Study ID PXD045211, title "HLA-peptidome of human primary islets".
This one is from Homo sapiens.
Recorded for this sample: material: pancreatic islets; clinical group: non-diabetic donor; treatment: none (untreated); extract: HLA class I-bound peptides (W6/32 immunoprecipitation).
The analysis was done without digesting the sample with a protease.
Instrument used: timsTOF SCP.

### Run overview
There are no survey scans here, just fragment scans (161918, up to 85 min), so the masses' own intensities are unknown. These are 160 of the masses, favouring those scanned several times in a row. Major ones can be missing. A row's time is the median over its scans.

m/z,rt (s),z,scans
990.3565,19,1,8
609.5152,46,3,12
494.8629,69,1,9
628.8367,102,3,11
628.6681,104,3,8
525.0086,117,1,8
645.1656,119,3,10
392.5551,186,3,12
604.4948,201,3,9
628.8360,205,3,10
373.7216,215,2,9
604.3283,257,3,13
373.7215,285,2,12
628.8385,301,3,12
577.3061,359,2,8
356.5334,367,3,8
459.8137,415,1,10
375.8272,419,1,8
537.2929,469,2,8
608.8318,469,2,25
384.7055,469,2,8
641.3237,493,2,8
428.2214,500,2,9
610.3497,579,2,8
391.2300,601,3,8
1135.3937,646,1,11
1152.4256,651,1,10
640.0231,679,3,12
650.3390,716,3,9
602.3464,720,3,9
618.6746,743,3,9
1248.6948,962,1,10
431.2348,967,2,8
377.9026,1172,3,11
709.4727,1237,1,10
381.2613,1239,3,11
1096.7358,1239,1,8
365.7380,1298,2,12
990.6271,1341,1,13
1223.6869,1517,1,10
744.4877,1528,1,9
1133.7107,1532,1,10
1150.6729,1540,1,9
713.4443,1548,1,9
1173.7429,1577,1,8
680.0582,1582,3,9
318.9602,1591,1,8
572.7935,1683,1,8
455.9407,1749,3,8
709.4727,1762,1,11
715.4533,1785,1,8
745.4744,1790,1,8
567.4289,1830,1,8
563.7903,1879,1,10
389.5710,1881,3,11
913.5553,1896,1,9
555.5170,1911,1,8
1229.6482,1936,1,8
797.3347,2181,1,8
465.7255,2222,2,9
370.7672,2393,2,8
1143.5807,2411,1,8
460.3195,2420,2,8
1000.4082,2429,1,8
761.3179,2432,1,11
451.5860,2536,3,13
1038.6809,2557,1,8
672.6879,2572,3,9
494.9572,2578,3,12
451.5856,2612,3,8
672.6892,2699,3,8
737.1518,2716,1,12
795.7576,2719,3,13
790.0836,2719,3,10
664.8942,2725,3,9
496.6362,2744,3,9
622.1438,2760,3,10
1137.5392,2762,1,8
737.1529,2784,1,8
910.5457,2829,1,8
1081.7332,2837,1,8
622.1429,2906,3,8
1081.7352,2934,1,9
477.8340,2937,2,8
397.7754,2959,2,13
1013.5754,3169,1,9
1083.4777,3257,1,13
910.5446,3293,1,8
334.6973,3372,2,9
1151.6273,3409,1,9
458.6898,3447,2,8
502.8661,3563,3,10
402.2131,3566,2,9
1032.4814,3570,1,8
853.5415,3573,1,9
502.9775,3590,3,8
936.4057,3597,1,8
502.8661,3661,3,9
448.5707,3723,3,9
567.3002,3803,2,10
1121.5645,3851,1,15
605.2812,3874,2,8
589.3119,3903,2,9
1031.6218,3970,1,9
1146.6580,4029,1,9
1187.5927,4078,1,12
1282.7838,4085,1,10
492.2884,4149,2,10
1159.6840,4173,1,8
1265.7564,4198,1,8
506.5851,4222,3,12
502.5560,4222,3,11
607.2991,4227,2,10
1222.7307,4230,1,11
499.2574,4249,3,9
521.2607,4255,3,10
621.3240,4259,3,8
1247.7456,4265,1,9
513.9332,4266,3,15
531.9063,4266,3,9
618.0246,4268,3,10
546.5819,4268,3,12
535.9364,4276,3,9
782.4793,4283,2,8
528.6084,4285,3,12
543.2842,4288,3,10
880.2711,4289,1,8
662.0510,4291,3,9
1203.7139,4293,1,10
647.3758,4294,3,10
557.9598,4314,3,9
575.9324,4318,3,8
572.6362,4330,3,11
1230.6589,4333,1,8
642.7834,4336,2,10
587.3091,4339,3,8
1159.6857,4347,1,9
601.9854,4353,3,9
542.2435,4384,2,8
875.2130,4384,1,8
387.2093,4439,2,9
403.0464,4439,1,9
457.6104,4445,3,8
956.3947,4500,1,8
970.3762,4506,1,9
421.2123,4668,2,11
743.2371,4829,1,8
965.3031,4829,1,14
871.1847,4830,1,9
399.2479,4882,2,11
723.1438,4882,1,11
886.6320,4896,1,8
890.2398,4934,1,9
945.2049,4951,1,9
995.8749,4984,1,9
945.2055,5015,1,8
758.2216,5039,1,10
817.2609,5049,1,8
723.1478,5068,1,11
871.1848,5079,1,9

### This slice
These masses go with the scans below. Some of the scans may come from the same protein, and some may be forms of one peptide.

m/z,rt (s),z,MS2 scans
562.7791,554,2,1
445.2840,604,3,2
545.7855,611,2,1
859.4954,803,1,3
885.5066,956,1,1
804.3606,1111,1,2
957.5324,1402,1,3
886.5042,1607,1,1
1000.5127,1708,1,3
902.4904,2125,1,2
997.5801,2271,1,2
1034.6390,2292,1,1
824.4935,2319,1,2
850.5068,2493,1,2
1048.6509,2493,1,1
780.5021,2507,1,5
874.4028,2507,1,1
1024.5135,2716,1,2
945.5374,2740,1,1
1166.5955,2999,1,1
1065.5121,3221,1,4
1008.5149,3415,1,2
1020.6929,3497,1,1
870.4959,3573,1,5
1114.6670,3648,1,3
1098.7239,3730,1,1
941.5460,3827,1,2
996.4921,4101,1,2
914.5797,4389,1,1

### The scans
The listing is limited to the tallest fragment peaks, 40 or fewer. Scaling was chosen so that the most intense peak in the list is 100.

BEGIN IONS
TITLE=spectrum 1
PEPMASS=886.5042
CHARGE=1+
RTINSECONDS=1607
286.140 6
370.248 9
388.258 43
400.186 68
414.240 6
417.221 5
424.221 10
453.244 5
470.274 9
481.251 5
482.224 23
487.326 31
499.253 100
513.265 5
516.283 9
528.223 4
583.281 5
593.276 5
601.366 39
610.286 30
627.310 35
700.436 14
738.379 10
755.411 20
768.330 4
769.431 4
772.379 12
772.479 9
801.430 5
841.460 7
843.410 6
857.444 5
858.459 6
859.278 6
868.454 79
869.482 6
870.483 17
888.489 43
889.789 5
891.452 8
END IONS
Match: DAVNVQKI (99%)
Source protein: DNA-directed RNA polymerase II subunit RPB2 (POLR2B, P30876)
Labelled peaks: 388.26: y3 | 487.33: y4 | 601.37: y5 | 700.44: y6 | 286.14: b3 | 400.19: b4 | 499.25: b5 | 627.31: b6 | 755.41: b7 | 370.25: y3-H2O | 481.25: b5-H2O | 482.22: b5-NH3 | 610.29: b6-NH3 | 738.38: b7-NH3 | 869.48: parent-NH3 | 470.27: int(NVQK)

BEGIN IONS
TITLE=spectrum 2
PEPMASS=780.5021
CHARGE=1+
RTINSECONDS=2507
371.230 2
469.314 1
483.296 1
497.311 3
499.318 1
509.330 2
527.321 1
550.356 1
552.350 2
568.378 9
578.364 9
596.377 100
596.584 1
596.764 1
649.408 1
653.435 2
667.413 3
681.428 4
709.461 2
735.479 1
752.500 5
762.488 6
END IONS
Match: ALPAKPAL (90%)
Source protein: 182 kDa tankyrase-1-binding protein (TNKS1BP1, Q9C0C2)
Labelled peaks: 499.32: y5 | 596.38: y6 | 709.46: y7 | 578.36: b6 | 649.41: b7 | 762.49: parent-H2O

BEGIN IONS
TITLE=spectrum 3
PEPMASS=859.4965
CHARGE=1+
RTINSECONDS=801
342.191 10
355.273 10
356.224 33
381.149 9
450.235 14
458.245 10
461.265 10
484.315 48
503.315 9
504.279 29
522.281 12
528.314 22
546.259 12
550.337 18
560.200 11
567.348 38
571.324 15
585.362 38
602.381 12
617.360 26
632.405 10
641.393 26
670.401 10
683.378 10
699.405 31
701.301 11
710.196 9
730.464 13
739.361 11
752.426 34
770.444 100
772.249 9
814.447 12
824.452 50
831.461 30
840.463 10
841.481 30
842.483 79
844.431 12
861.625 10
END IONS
Match: ELLKTNAA (98%)
Source protein: Golgi-specific brefeldin A-resistance guanine nucleotide exchange factor 1 (GBF1, Q92538)
Labelled peaks: 504.28: y5 | 617.36: y6 | 484.32: b4 | 585.36: b5 | 699.41: b6 | 770.44: b7 | 567.35: b5-H2O | 752.43: b7-H2O | 841.48: parent-H2O | 355.27: int(LLK)

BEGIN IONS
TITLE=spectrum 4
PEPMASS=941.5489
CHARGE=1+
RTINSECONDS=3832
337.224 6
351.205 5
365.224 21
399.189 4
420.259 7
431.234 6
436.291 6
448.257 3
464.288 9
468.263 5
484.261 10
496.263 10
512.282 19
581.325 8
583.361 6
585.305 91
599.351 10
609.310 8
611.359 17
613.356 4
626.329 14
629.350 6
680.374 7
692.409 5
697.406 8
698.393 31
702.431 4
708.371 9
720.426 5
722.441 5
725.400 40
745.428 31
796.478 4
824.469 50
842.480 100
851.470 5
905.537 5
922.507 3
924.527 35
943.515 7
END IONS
Match: VPPGLFNVV (99%)
Source protein: 4-trimethylaminobutyraldehyde dehydrogenase (ALDH9A1, P49189)
Labelled peaks: 745.43: y7 | 842.48: y8 | 351.21: b4 | 464.29: b5 | 611.36: b6 | 725.40: b7 | 824.47: b8 | 708.37: b7-NH3 | 436.29: a5 | 583.36: a6 | 697.41: a7 | 796.48: a8 | 924.53: parent-NH3 | 365.22: int(PPGL) | 512.28: int(PPGLF) | 626.33: int(PPGLFN)

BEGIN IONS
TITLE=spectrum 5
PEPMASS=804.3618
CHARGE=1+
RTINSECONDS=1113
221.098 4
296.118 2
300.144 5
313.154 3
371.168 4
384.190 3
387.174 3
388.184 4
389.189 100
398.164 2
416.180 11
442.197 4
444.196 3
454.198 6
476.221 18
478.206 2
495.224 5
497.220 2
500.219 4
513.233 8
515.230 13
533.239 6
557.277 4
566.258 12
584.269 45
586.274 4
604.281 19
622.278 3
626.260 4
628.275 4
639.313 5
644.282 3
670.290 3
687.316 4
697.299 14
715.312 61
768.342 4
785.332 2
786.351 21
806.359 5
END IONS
Match: AEAGSPAMA (99%)
Source protein: Dual specificity protein phosphatase 1 (DUSP1, P28562)
Labelled peaks: 221.10: y2 | 389.19: y4 | 476.22: y5 | 533.24: y6 | 604.28: y7 | 416.18: b5 | 513.23: b6 | 584.27: b7 | 715.31: b8 | 515.23: y6-H2O | 586.27: y7-H2O | 398.16: b5-H2O | 495.22: b6-H2O | 566.26: b7-H2O | 697.30: b8-H2O | 388.18: a5 | 687.32: a8 | 786.35: parent-H2O | 300.14: int(PAM) | 313.15: int(AGSP) | 387.17: int(SPAM)

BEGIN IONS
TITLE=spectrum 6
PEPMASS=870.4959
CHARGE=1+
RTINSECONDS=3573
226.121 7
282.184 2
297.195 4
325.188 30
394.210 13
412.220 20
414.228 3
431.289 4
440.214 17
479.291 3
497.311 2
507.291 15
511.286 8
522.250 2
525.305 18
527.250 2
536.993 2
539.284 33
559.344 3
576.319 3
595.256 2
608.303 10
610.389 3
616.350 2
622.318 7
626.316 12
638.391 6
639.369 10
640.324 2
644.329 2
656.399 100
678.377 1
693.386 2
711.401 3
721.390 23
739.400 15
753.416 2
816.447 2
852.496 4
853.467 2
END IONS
Match: DVPQVSLI (99%)
Source protein: Eukaryotic initiation factor 4A-III (EIF4A3, P38919)
Labelled peaks: 431.29: y4 | 559.34: y5 | 656.40: y6 | 440.21: b4 | 539.28: b5 | 626.32: b6 | 739.40: b7 | 638.39: y6-H2O | 639.37: y6-NH3 | 608.30: b6-H2O | 721.39: b7-H2O | 412.22: a4 | 511.29: a5 | 711.40: a7 | 853.47: parent-NH3 | 226.12: int(PQ) | 325.19: int(VPQ) | 525.31: int(PQVSL)

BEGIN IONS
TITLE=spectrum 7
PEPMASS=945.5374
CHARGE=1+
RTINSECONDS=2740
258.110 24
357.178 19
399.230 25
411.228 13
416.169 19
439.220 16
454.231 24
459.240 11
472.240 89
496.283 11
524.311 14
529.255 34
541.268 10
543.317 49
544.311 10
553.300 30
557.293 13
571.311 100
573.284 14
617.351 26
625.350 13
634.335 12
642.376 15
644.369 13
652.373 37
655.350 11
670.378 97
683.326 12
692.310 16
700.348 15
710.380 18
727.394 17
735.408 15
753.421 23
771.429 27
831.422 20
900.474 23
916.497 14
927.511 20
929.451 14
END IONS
Match: TLQEVVTGV (90%)
Source protein: Acylglycerol kinase, mitochondrial (AGK, Q53H12)
Labelled peaks: 472.24: b4 | 571.31: b5 | 670.38: b6 | 771.43: b7 | 454.23: b4-H2O | 553.30: b5-H2O | 652.37: b6-H2O | 753.42: b7-H2O | 543.32: a5 | 642.38: a6 | 927.51: parent-H2O | 258.11: int(QE) | 357.18: int(QEV) | 544.31: a5 13C

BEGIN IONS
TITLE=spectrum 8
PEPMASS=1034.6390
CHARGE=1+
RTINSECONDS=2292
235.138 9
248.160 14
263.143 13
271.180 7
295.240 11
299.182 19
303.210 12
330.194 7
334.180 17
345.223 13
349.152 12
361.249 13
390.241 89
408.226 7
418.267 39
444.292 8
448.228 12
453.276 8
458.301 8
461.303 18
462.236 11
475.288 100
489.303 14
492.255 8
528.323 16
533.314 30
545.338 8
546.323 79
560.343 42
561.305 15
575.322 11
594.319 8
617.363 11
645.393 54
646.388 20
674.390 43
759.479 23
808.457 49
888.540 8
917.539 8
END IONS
Match: LIYVAGGLTK (99%)
Source protein: Kelch-like protein 24 (KLHL24, Q6TFL4)
Labelled peaks: 248.16: y2 | 361.25: y3 | 418.27: y4 | 475.29: y5 | 546.32: y6 | 645.39: y7 | 808.46: y8 | 390.24: b3 | 489.30: b4 | 560.34: b5 | 617.36: b6 | 674.39: b7 | 528.32: y6-H2O | 646.39: a7 | 263.14: int(YV) | 334.18: int(YVA)

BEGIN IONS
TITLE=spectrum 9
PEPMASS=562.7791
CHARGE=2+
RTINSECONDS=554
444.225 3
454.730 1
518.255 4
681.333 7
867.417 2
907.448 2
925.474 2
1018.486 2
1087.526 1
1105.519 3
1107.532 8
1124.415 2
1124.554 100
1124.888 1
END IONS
Match: KEWPQTHQA (90%)
Source protein: Acylglycerol kinase, mitochondrial (AGK, Q53H12)
Labelled peaks: 681.33: y6 | 867.42: y7 | 444.23: b3 | 907.45: b7 | 518.26: b8^2 | 1018.49: b8-NH3 | 1124.55: parent

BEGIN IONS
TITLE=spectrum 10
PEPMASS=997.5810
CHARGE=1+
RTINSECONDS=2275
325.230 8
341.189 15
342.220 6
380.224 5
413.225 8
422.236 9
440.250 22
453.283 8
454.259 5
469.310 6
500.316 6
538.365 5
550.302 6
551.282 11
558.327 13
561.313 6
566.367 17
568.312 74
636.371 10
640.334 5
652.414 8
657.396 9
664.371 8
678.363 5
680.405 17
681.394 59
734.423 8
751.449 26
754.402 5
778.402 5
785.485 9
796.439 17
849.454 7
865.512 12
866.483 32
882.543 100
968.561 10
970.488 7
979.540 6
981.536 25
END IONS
Match: DPKVQINAI (99%)
Source protein: Elongation factor-like GTPase 1 (EFL1, Q7Z2Z2)
Labelled peaks: 558.33: y5 | 657.40: y6 | 785.49: y7 | 882.54: y8 | 341.19: b3 | 440.25: b4 | 568.31: b5 | 681.39: b6 | 866.48: b8 | 865.51: y8-NH3 | 422.24: b4-H2O | 550.30: b5-H2O | 551.28: b5-NH3 | 664.37: b6-NH3 | 778.40: b7-NH3 | 849.45: b8-NH3 | 325.23: int(PKV) | 453.28: int(PKVQ) | 469.31: int(KVQI) | 566.37: int(PKVQI) | 680.41: int(PKVQIN)

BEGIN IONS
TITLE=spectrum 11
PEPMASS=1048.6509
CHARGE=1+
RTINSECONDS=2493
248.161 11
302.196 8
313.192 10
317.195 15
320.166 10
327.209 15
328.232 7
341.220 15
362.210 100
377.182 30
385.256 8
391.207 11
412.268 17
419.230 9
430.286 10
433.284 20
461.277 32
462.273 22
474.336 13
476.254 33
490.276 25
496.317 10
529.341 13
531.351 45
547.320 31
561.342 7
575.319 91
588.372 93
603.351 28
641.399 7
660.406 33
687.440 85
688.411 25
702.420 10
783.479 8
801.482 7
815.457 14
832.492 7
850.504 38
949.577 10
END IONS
Match: VVYVGGILTK (99%)
Source protein: 2-hydroxyacylsphingosine 1-beta-galactosyltransferase (UGT8, Q16880)
Labelled peaks: 248.16: y2 | 531.35: y5 | 588.37: y6 | 687.44: y7 | 850.50: y8 | 949.58: y9 | 362.21: b3 | 461.28: b4 | 575.32: b6 | 688.41: b7 | 801.48: b8 | 832.49: y8-H2O | 783.48: b8-H2O | 433.28: a4 | 547.32: a6 | 660.41: a7 | 320.17: int(YVG) | 327.21: int(VGGI) | 341.22: int(GGIL) | 377.18: int(YVGG) | 419.23: int(VYVG)

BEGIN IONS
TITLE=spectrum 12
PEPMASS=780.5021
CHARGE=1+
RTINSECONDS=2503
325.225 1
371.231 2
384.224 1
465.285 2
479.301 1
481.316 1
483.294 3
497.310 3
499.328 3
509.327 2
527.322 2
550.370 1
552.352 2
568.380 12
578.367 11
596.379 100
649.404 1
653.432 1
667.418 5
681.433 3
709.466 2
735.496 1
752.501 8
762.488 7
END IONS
The same precursor as scan 2 and at about the same time. Shared peaks include scan 2's b6, b7, y5, y6 and y7.
Match: ALPAKPAL (98%)
Source protein: 182 kDa tankyrase-1-binding protein (TNKS1BP1, Q9C0C2)
Labelled peaks: 499.33: y5 | 596.38: y6 | 709.47: y7 | 481.32: b5 | 578.37: b6 | 649.40: b7 | 550.37: a6 | 762.49: parent-H2O | 465.29: int(PAKPA)

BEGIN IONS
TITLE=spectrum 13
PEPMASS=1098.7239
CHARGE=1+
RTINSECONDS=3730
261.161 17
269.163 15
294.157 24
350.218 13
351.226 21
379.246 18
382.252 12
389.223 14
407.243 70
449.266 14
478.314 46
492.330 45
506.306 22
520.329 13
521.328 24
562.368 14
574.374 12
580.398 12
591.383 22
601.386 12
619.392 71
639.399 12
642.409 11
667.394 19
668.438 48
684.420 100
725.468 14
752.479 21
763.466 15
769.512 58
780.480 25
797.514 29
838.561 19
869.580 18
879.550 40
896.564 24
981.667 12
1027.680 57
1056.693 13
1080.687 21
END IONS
Match: FLLGPRLVLA (99%)
Source protein: Transmembrane emp24 domain-containing protein 10 (TMED10, P49755)
Labelled peaks: 668.44: y6 | 725.47: y7 | 838.56: y8 | 261.16: b2 | 684.42: b6 | 797.51: b7 | 896.56: b8 | 667.39: b6-NH3 | 780.48: b7-NH3 | 879.55: b8-NH3 | 769.51: a7 | 1080.69: parent-H2O

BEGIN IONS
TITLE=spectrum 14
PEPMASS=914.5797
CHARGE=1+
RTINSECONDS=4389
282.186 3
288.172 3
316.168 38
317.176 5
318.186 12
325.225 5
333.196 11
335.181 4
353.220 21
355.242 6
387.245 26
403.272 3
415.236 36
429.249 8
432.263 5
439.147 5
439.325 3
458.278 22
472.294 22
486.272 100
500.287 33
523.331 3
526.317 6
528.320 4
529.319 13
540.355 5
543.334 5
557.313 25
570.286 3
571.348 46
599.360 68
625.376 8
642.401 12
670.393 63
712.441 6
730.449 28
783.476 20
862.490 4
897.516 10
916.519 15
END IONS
Match: ALMLLGALL (50%); or ALPAFVALL (30%); or ALMLQLLI (10%)
The fragments do not clearly separate these candidates.
Labelled peaks, assuming the first: 730.45: y7 | 316.17: b3 | 429.25: b4 | 599.36: b6 | 670.39: b7 | 783.48: b8 | 288.17: a3 | 642.40: a7 | 415.24: int(MLLG) | 317.18: b3 13C

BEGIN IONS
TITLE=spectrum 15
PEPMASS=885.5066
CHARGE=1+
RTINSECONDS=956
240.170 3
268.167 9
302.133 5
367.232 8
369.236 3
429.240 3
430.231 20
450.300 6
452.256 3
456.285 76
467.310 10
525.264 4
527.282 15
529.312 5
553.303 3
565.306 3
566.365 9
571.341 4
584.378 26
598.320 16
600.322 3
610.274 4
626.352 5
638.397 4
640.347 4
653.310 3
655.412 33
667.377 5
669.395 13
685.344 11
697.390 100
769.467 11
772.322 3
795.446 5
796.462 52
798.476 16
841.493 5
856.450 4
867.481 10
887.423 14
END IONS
Match: TEAKPAVVA (99%)
Source protein: Interleukin enhancer-binding factor 3 (ILF3, Q12906)
Labelled peaks: 456.29: y5 | 584.38: y6 | 655.41: y7 | 302.13: b3 | 430.23: b4 | 527.28: b5 | 598.32: b6 | 697.39: b7 | 796.46: b8 | 638.40: y7-NH3 | 669.40: a7 | 867.48: parent-H2O | 268.17: int(PAV) | 367.23: int(PAVV)

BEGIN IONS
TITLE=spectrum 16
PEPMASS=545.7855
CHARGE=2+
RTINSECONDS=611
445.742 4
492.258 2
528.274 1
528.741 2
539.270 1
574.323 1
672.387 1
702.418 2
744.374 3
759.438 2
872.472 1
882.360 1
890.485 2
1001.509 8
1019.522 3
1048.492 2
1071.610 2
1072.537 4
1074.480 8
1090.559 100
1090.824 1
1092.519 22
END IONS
Match: AEMGKNLKEA (99%)
Source protein: Pyridoxal-dependent decarboxylase domain-containing protein 1 (PDXDC1, Q6P996) (or a close relative)
Labelled peaks: 574.32: y5 | 702.42: y6 | 759.44: y7 | 890.49: y8 | 445.74: y8^2 | 1019.52: y9 | 744.37: b7 | 872.47: b8 | 1001.51: b9 | 492.26: b9-H2O^2 | 1090.56: parent

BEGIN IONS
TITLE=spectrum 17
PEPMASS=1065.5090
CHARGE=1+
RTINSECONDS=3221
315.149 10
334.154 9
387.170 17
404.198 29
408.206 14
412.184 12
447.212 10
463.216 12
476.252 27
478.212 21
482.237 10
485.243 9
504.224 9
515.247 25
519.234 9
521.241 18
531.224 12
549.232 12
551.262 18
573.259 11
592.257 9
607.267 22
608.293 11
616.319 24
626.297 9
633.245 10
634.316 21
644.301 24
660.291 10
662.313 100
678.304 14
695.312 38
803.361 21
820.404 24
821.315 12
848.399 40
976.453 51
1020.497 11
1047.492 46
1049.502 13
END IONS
Match: GEIASGFWQA (99%)
Source protein: LHFPL tetraspan subfamily member 2 protein (LHFPL2, Q6ZUX7)
Labelled peaks: 404.20: y3 | 551.26: y4 | 608.29: y5 | 695.31: y6 | 515.25: b6 | 662.31: b7 | 848.40: b8 | 976.45: b9 | 678.30: y6-NH3 | 644.30: b7-H2O | 634.32: a7 | 820.40: a8 | 1047.49: parent-H2O | 315.15: int(WQ) | 334.15: int(FW) | 478.21: int(SGFW) | 519.23: int(GFWQ)

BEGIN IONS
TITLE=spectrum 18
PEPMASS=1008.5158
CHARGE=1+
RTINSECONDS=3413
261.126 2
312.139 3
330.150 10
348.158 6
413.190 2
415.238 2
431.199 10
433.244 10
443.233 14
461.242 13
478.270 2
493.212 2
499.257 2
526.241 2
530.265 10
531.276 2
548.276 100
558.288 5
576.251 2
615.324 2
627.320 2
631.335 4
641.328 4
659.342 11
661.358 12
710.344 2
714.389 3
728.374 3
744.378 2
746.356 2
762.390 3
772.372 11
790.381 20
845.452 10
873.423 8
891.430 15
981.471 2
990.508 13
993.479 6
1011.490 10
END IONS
Match: YPSLPTMTV (99%)
Source protein: Immunoglobulin-binding protein 1 (IGBP1, P78318)
Labelled peaks: 548.28: y5 | 661.36: y6 | 845.45: y8 | 261.13: b2 | 348.16: b3 | 461.24: b4 | 558.29: b5 | 659.34: b6 | 790.38: b7 | 891.43: b8 | 530.27: y5-H2O | 443.23: b4-H2O | 641.33: b6-H2O | 772.37: b7-H2O | 873.42: b8-H2O | 433.24: a4 | 762.39: a7 | 990.51: parent-H2O | 312.14: int(PTM-H2O) | 330.15: int(PTM) | 431.20: int(PTMT) | 627.32: int(PSLPTM) | 531.28: y5-H2O 13C

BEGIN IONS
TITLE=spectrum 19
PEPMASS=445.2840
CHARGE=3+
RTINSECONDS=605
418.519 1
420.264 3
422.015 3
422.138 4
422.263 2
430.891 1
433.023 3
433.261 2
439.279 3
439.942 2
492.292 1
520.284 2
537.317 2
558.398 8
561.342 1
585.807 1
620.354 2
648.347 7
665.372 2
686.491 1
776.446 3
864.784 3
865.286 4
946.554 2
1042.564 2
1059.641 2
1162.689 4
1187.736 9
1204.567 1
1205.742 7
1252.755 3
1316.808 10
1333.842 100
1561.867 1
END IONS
Match: RIYSQKIGIKK (99%)
Source protein: Elongation factor-like GTPase 1 (EFL1, Q7Z2Z2)
Labelled peaks: 558.40: y5 | 686.49: y6 | 433.26: b3 | 520.28: b4 | 648.35: b5 | 776.45: b6 | 946.55: b8 | 1059.64: b9 | 1187.74: b10 | 492.29: a4 | 620.35: a5 | 439.28: parent-H2O^3 | 1333.84: parent

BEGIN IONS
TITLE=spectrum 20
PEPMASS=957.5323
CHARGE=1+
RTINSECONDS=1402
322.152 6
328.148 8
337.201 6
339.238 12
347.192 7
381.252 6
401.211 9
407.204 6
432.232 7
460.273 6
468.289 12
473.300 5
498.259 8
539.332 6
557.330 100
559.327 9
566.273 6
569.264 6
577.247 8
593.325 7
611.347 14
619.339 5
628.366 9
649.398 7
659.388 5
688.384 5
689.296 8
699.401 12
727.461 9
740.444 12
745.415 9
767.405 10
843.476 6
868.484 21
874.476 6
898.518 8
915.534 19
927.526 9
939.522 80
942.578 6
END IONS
Match: TEVAPLKEA (99%)
Source protein: Kelch-like protein 24 (KLHL24, Q6TFL4)
Labelled peaks: 347.19: y3 | 460.27: y4 | 557.33: y5 | 628.37: y6 | 727.46: y7 | 401.21: b4 | 498.26: b5 | 611.35: b6 | 868.48: b8 | 539.33: y5-H2O | 593.33: b6-H2O | 939.52: parent-H2O | 339.24: int(PLK) | 381.25: int(VAPL) | 468.29: int(PLKE)

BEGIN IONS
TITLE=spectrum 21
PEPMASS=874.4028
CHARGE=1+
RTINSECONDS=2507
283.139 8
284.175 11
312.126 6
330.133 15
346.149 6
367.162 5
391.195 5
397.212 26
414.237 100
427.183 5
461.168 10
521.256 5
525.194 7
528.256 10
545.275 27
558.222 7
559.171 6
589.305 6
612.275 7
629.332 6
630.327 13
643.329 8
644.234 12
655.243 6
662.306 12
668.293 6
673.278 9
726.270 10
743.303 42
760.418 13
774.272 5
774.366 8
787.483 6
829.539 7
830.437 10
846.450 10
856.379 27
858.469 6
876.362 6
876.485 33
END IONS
Match: VDDMPNAL (98%)
Source protein: Hemoglobin subunit alpha (HBA1, P69905) (or a close relative)
Labelled peaks: 414.24: y4 | 545.28: y5 | 330.13: b3 | 461.17: b4 | 558.22: b5 | 743.30: b7 | 397.21: y4-NH3 | 528.26: y5-NH3 | 655.24: b6-NH3 | 726.27: b7-NH3 | 856.38: parent-H2O | 283.14: int(PNA)

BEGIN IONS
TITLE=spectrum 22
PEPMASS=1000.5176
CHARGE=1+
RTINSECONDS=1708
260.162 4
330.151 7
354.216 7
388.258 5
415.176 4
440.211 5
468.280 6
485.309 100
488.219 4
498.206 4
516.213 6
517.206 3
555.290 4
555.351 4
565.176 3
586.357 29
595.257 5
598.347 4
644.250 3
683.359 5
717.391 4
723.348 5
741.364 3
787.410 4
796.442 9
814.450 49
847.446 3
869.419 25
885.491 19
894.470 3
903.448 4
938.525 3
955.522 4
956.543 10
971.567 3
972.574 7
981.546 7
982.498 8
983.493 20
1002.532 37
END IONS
Match: DAPMTPKQI (99%)
Source protein: Polycomb group protein ASXL1 (ASXL1, Q8IXJ9)
Labelled peaks: 260.16: y2 | 388.26: y3 | 485.31: y4 | 586.36: y5 | 717.39: y6 | 814.45: y7 | 885.49: y8 | 516.21: b5 | 741.36: b7 | 869.42: b8 | 468.28: y4-NH3 | 796.44: y7-H2O | 498.21: b5-H2O | 595.26: b6-H2O | 723.35: b7-H2O | 488.22: a5 | 982.50: parent-H2O | 983.49: parent-NH3 | 330.15: int(PMT) | 354.22: int(PKQ) | 555.29: int(PMTPK) | 683.36: int(PMTPKQ)

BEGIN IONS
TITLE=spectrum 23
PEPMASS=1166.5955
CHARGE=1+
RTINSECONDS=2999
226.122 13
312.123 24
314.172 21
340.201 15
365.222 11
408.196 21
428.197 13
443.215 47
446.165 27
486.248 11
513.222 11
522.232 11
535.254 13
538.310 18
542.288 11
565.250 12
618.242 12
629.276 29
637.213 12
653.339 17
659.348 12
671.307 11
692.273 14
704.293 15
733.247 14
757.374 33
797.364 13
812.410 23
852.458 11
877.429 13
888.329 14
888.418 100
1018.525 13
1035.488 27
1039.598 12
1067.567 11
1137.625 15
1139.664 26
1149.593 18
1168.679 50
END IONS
Match: ALEEADKMFL (99%)
Source protein: EP300-interacting inhibitor of differentiation 1 (EID1, Q9Y6B2)
Labelled peaks: 538.31: y4 | 653.34: y5 | 314.17: b3 | 443.22: b4 | 629.28: b6 | 757.37: b7 | 888.42: b8 | 1035.49: b9

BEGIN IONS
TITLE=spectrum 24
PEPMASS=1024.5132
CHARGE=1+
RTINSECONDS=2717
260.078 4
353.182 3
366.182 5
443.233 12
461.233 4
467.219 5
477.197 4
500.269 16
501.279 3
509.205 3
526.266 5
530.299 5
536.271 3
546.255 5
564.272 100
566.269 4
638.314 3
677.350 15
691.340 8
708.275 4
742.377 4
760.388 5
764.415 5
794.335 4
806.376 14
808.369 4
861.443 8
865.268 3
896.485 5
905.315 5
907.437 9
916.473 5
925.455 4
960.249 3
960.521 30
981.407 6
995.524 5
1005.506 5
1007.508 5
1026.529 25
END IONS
Against scan 18, this peptide measures about 16.00 Da heavier. Shared peaks include scan 18's b4. Shifted by that mass: scan 18's b7 to 806.38, b8 to 907.44, y5 to 564.27, y6 to 677.35, y8 to 861.44.
Match: YPSLPTM[Oxidation]TV (99%)
Source protein: Immunoglobulin-binding protein 1 (IGBP1, P78318)
Labelled peaks: 366.18: y3 | 467.22: y4 | 564.27: y5 | 677.35: y6 | 764.42: y7 | 861.44: y8 | 461.23: b4 | 806.38: b7 | 907.44: b8 | 500.27: y5-CH4SO | 546.26: y5-H2O | 443.23: b4-H2O | 742.38: b7-CH4SO | 960.52: parent-CH4SO | 1007.51: parent-NH3 | 501.28: y5-CH4SO 13C

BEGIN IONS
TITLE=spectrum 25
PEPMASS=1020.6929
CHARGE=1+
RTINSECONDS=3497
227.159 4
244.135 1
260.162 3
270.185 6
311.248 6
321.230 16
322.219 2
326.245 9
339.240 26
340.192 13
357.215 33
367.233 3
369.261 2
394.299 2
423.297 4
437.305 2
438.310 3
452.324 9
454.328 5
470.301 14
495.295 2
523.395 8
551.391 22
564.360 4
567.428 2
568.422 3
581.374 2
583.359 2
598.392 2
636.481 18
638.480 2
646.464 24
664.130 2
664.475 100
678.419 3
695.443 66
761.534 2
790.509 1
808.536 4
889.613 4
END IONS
Match: VLIPKLPQL (99%)
Source protein: ORM1-like protein 3 (ORMDL3, Q8N138)
Labelled peaks: 260.16: y2 | 357.22: y3 | 470.30: y4 | 598.39: y5 | 695.44: y6 | 808.54: y7 | 326.25: b3 | 423.30: b4 | 551.39: b5 | 664.48: b6 | 761.53: b7 | 889.61: b8 | 581.37: y5-NH3 | 678.42: y6-NH3 | 646.46: b6-H2O | 523.40: a5 | 636.48: a6 | 339.24: int(IPK) | 452.32: int(LIPK) | 564.36: int(PKLPQ)

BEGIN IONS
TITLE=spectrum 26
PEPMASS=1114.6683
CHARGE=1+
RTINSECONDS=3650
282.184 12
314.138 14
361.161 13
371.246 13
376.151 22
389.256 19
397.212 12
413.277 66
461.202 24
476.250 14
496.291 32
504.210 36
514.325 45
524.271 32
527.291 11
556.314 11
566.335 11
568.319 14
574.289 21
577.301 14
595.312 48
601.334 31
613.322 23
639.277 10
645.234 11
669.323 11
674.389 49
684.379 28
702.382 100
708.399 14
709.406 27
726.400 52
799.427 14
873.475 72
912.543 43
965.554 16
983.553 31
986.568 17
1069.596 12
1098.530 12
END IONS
Match: KLFPDTPLAL (99%)
Source protein: Interleukin enhancer-binding factor 3 (ILF3, Q12906)
Labelled peaks: 413.28: y4 | 514.33: y5 | 726.40: y7 | 873.48: y8 | 986.57: y9 | 389.26: b3 | 601.33: b5 | 702.38: b6 | 799.43: b7 | 983.55: b9 | 708.40: y7-H2O | 684.38: b6-H2O | 965.55: b9-H2O | 674.39: a6 | 282.18: int(PLA) | 314.14: int(PDT) | 461.20: int(FPDT) | 524.27: int(PDTPL) | 595.31: int(PDTPLA)

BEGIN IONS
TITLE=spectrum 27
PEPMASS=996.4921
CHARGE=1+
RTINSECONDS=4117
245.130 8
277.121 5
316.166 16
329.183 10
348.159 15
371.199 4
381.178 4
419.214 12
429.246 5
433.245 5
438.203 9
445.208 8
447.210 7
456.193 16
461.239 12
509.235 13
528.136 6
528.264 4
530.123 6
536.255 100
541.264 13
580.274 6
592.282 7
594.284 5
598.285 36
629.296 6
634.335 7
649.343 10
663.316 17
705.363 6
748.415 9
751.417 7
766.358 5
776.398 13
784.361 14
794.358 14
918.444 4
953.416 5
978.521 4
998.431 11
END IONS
Match: FEALPFAMA (99%)
Source protein: Probable E3 ubiquitin-protein ligase HECTD4 (HECTD4, Q9Y4D8)
Labelled peaks: 536.26: y5 | 649.34: y6 | 277.12: b2 | 348.16: b3 | 461.24: b4 | 705.36: b6 | 776.40: b7 | 433.25: a4 | 748.42: a7 | 316.17: int(PFA) | 429.25: int(ALPF) | 447.21: int(PFAM)

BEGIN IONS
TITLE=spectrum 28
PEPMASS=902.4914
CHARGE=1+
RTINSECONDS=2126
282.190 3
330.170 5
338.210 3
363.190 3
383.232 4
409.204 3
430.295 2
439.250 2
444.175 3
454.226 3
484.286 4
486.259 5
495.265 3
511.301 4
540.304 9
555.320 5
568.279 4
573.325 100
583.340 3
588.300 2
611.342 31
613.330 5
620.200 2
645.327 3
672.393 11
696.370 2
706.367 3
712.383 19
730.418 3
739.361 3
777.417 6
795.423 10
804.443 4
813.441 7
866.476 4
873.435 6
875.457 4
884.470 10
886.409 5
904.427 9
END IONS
Match: TEVPIATTA (99%)
Source protein: Rab3 GTPase-activating protein non-catalytic subunit (RAB3GAP2, Q9H2M9)
Labelled peaks: 363.19: y4 | 573.33: y6 | 672.39: y7 | 330.17: b3 | 540.30: b5 | 611.34: b6 | 712.38: b7 | 813.44: b8 | 555.32: y6-H2O | 409.20: b4-H2O | 795.42: b8-H2O | 583.34: a6 | 884.47: parent-H2O | 383.23: int(PIAT) | 439.25: int(EVPI)

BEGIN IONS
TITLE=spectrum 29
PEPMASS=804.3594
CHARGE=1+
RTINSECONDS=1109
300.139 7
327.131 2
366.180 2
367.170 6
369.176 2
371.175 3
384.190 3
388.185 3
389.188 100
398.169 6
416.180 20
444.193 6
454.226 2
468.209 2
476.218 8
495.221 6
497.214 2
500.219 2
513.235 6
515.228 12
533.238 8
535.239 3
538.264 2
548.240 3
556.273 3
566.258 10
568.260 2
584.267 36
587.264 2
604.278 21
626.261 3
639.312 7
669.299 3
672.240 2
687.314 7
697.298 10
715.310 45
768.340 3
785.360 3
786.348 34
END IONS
The same precursor as scan 5 and at about the same time. Shared peaks include that scan's b5, b6, b7, b8, y4, y5, y6 and y7.
Match: AEAGSPAMA (99%)
Source protein: Dual specificity protein phosphatase 1 (DUSP1, P28562)
Labelled peaks: 389.19: y4 | 476.22: y5 | 533.24: y6 | 604.28: y7 | 416.18: b5 | 513.24: b6 | 584.27: b7 | 715.31: b8 | 371.18: y4-H2O | 515.23: y6-H2O | 398.17: b5-H2O | 495.22: b6-H2O | 566.26: b7-H2O | 697.30: b8-H2O | 388.19: a5 | 556.27: a7 | 687.31: a8 | 786.35: parent-H2O | 300.14: int(PAM)

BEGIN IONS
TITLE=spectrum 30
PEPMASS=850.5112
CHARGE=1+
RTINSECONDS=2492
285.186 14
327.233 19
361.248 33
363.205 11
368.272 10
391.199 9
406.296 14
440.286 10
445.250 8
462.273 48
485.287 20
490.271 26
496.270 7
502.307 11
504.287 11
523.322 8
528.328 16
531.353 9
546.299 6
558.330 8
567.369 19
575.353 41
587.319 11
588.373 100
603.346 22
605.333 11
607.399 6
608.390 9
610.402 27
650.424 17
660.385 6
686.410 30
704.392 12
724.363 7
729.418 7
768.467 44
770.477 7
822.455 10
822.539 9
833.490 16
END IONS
Relative to scan 11, the neutral mass is about 198.14 Da lighter. The peaks in common include that scan's y5 and y6. Moved by the same mass: that scan's b7 to 490.27 (b5 here), b8 to 603.35 (b6 here).
Match: YVGGILTK (99%)
Source protein: 2-hydroxyacylsphingosine 1-beta-galactosyltransferase (UGT8, Q16880)
Labelled peaks: 361.25: y3 | 531.35: y5 | 588.37: y6 | 490.27: b5 | 603.35: b6 | 704.39: b7 | 686.41: b7-H2O | 462.27: a5 | 575.35: a6 | 833.49: parent-NH3

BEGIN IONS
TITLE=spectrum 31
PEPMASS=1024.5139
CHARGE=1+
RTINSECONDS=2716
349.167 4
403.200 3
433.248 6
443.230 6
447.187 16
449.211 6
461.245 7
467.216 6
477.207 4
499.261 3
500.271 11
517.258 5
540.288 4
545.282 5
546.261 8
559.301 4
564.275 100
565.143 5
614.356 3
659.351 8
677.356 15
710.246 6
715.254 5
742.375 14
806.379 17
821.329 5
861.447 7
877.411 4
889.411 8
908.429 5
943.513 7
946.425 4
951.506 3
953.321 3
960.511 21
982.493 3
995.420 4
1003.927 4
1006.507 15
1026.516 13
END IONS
Same precursor as scan 24 and at about the same time. The peaks in common include scan 24's b4, b7, y4, y5, y6 and y8.
Match: YPSLPTM[Oxidation]TV (99%)
Source protein: Immunoglobulin-binding protein 1 (IGBP1, P78318)
Labelled peaks: 467.22: y4 | 564.28: y5 | 677.36: y6 | 861.45: y8 | 461.25: b4 | 659.35: b6 | 806.38: b7 | 449.21: y4-H2O | 500.27: y5-CH4SO | 546.26: y5-H2O | 443.23: b4-H2O | 540.29: b5-H2O | 742.38: b7-CH4SO | 889.41: b8-H2O | 433.25: a4 | 960.51: parent-CH4SO | 1006.51: parent-H2O

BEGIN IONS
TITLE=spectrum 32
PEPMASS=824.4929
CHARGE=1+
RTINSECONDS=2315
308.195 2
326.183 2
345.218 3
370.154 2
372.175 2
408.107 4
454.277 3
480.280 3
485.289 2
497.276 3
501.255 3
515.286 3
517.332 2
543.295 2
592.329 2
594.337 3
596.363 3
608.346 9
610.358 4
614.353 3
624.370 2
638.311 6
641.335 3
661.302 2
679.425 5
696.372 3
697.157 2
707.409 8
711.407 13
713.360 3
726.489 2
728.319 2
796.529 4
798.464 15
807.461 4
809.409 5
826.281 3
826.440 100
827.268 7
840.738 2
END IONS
Match: LPPATQVV (95%)
Source protein: Eukaryotic initiation factor 4A-III (EIF4A3, P38919)
Labelled peaks: 345.22: y3 | 614.35: y6 | 711.41: y7 | 308.20: b3 | 480.28: b5 | 608.35: b6 | 707.41: b7 | 596.36: y6-H2O | 679.43: a7 | 807.46: parent-NH3

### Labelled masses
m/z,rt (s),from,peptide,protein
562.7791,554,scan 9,KEWPQTHQA,AGK
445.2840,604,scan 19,RIYSQKIGIKK,EFL1
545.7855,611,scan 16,AEMGKNLKEA,PDXDC1 (or a close relative)
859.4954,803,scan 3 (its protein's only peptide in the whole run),ELLKTNAA,GBF1 (rests on one peptide)
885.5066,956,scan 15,TEAKPAVVA,ILF3
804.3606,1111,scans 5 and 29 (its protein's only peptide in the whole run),AEAGSPAMA,DUSP1 (rests on one peptide)
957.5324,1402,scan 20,TEVAPLKEA,KLHL24
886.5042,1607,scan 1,DAVNVQKI,POLR2B
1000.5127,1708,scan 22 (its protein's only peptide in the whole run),DAPMTPKQI,ASXL1 (rests on one peptide)
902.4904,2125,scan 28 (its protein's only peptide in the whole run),TEVPIATTA,RAB3GAP2 (rests on one peptide)
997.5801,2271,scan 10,DPKVQINAI,EFL1
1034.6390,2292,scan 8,LIYVAGGLTK,KLHL24
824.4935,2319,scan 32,LPPATQVV,EIF4A3
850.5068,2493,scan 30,YVGGILTK,UGT8
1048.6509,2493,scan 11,VVYVGGILTK,UGT8
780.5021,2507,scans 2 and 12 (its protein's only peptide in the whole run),ALPAKPAL,TNKS1BP1 (rests on one peptide)
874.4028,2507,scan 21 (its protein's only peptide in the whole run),VDDMPNAL,HBA1 (or a close relative) (rests on one peptide)
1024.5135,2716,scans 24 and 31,YPSLPTM[Oxidation]TV,IGBP1
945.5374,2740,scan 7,TLQEVVTGV,AGK
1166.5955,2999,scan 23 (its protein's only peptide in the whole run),ALEEADKMFL,EID1 (rests on one peptide)
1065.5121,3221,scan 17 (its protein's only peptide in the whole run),GEIASGFWQA,LHFPL2 (rests on one peptide)
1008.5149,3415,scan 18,YPSLPTMTV,IGBP1
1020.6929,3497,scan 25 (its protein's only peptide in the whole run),VLIPKLPQL,ORMDL3 (rests on one peptide)
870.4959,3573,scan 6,DVPQVSLI,EIF4A3
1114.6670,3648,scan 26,KLFPDTPLAL,ILF3
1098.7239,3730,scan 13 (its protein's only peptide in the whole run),FLLGPRLVLA,TMED10 (rests on one peptide)
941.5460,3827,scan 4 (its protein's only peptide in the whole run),VPPGLFNVV,ALDH9A1 (rests on one peptide)
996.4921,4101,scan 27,FEALPFAMA,HECTD4
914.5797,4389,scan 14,ALMLLGALL (only a guess),-

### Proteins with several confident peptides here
- Scans 6 and 32: 2 peptides of Eukaryotic initiation factor 4A-III (EIF4A3, P38919). These scans cover residues 208-215 and 342-349 of its 411 residues.
- Scans 7 and 9: 2 peptides of Acylglycerol kinase, mitochondrial (AGK, Q53H12). These scans cover residues 127-135 and 242-250 of its 422 residues.
- Scans 8 and 20: 2 peptides of Kelch-like protein 24 (KLHL24, Q6TFL4). These scans cover residues 435-443 and 503-512 of its 600 residues.
- Scans 10 and 19: 2 peptides of Elongation factor-like GTPase 1 (EFL1, Q7Z2Z2). These scans cover residues 250-260 and 336-344 of its 1120 residues.
- Scans 11 and 30: 2 peptides of 2-hydroxyacylsphingosine 1-beta-galactosyltransferase (UGT8, Q16880). These scans cover residues 258-267 of its 541 residues.
- Scans 15 and 26: 2 peptides of Interleukin enhancer-binding factor 3 (ILF3, Q12906). These scans cover residues 486-494 and 587-596 of its 894 residues.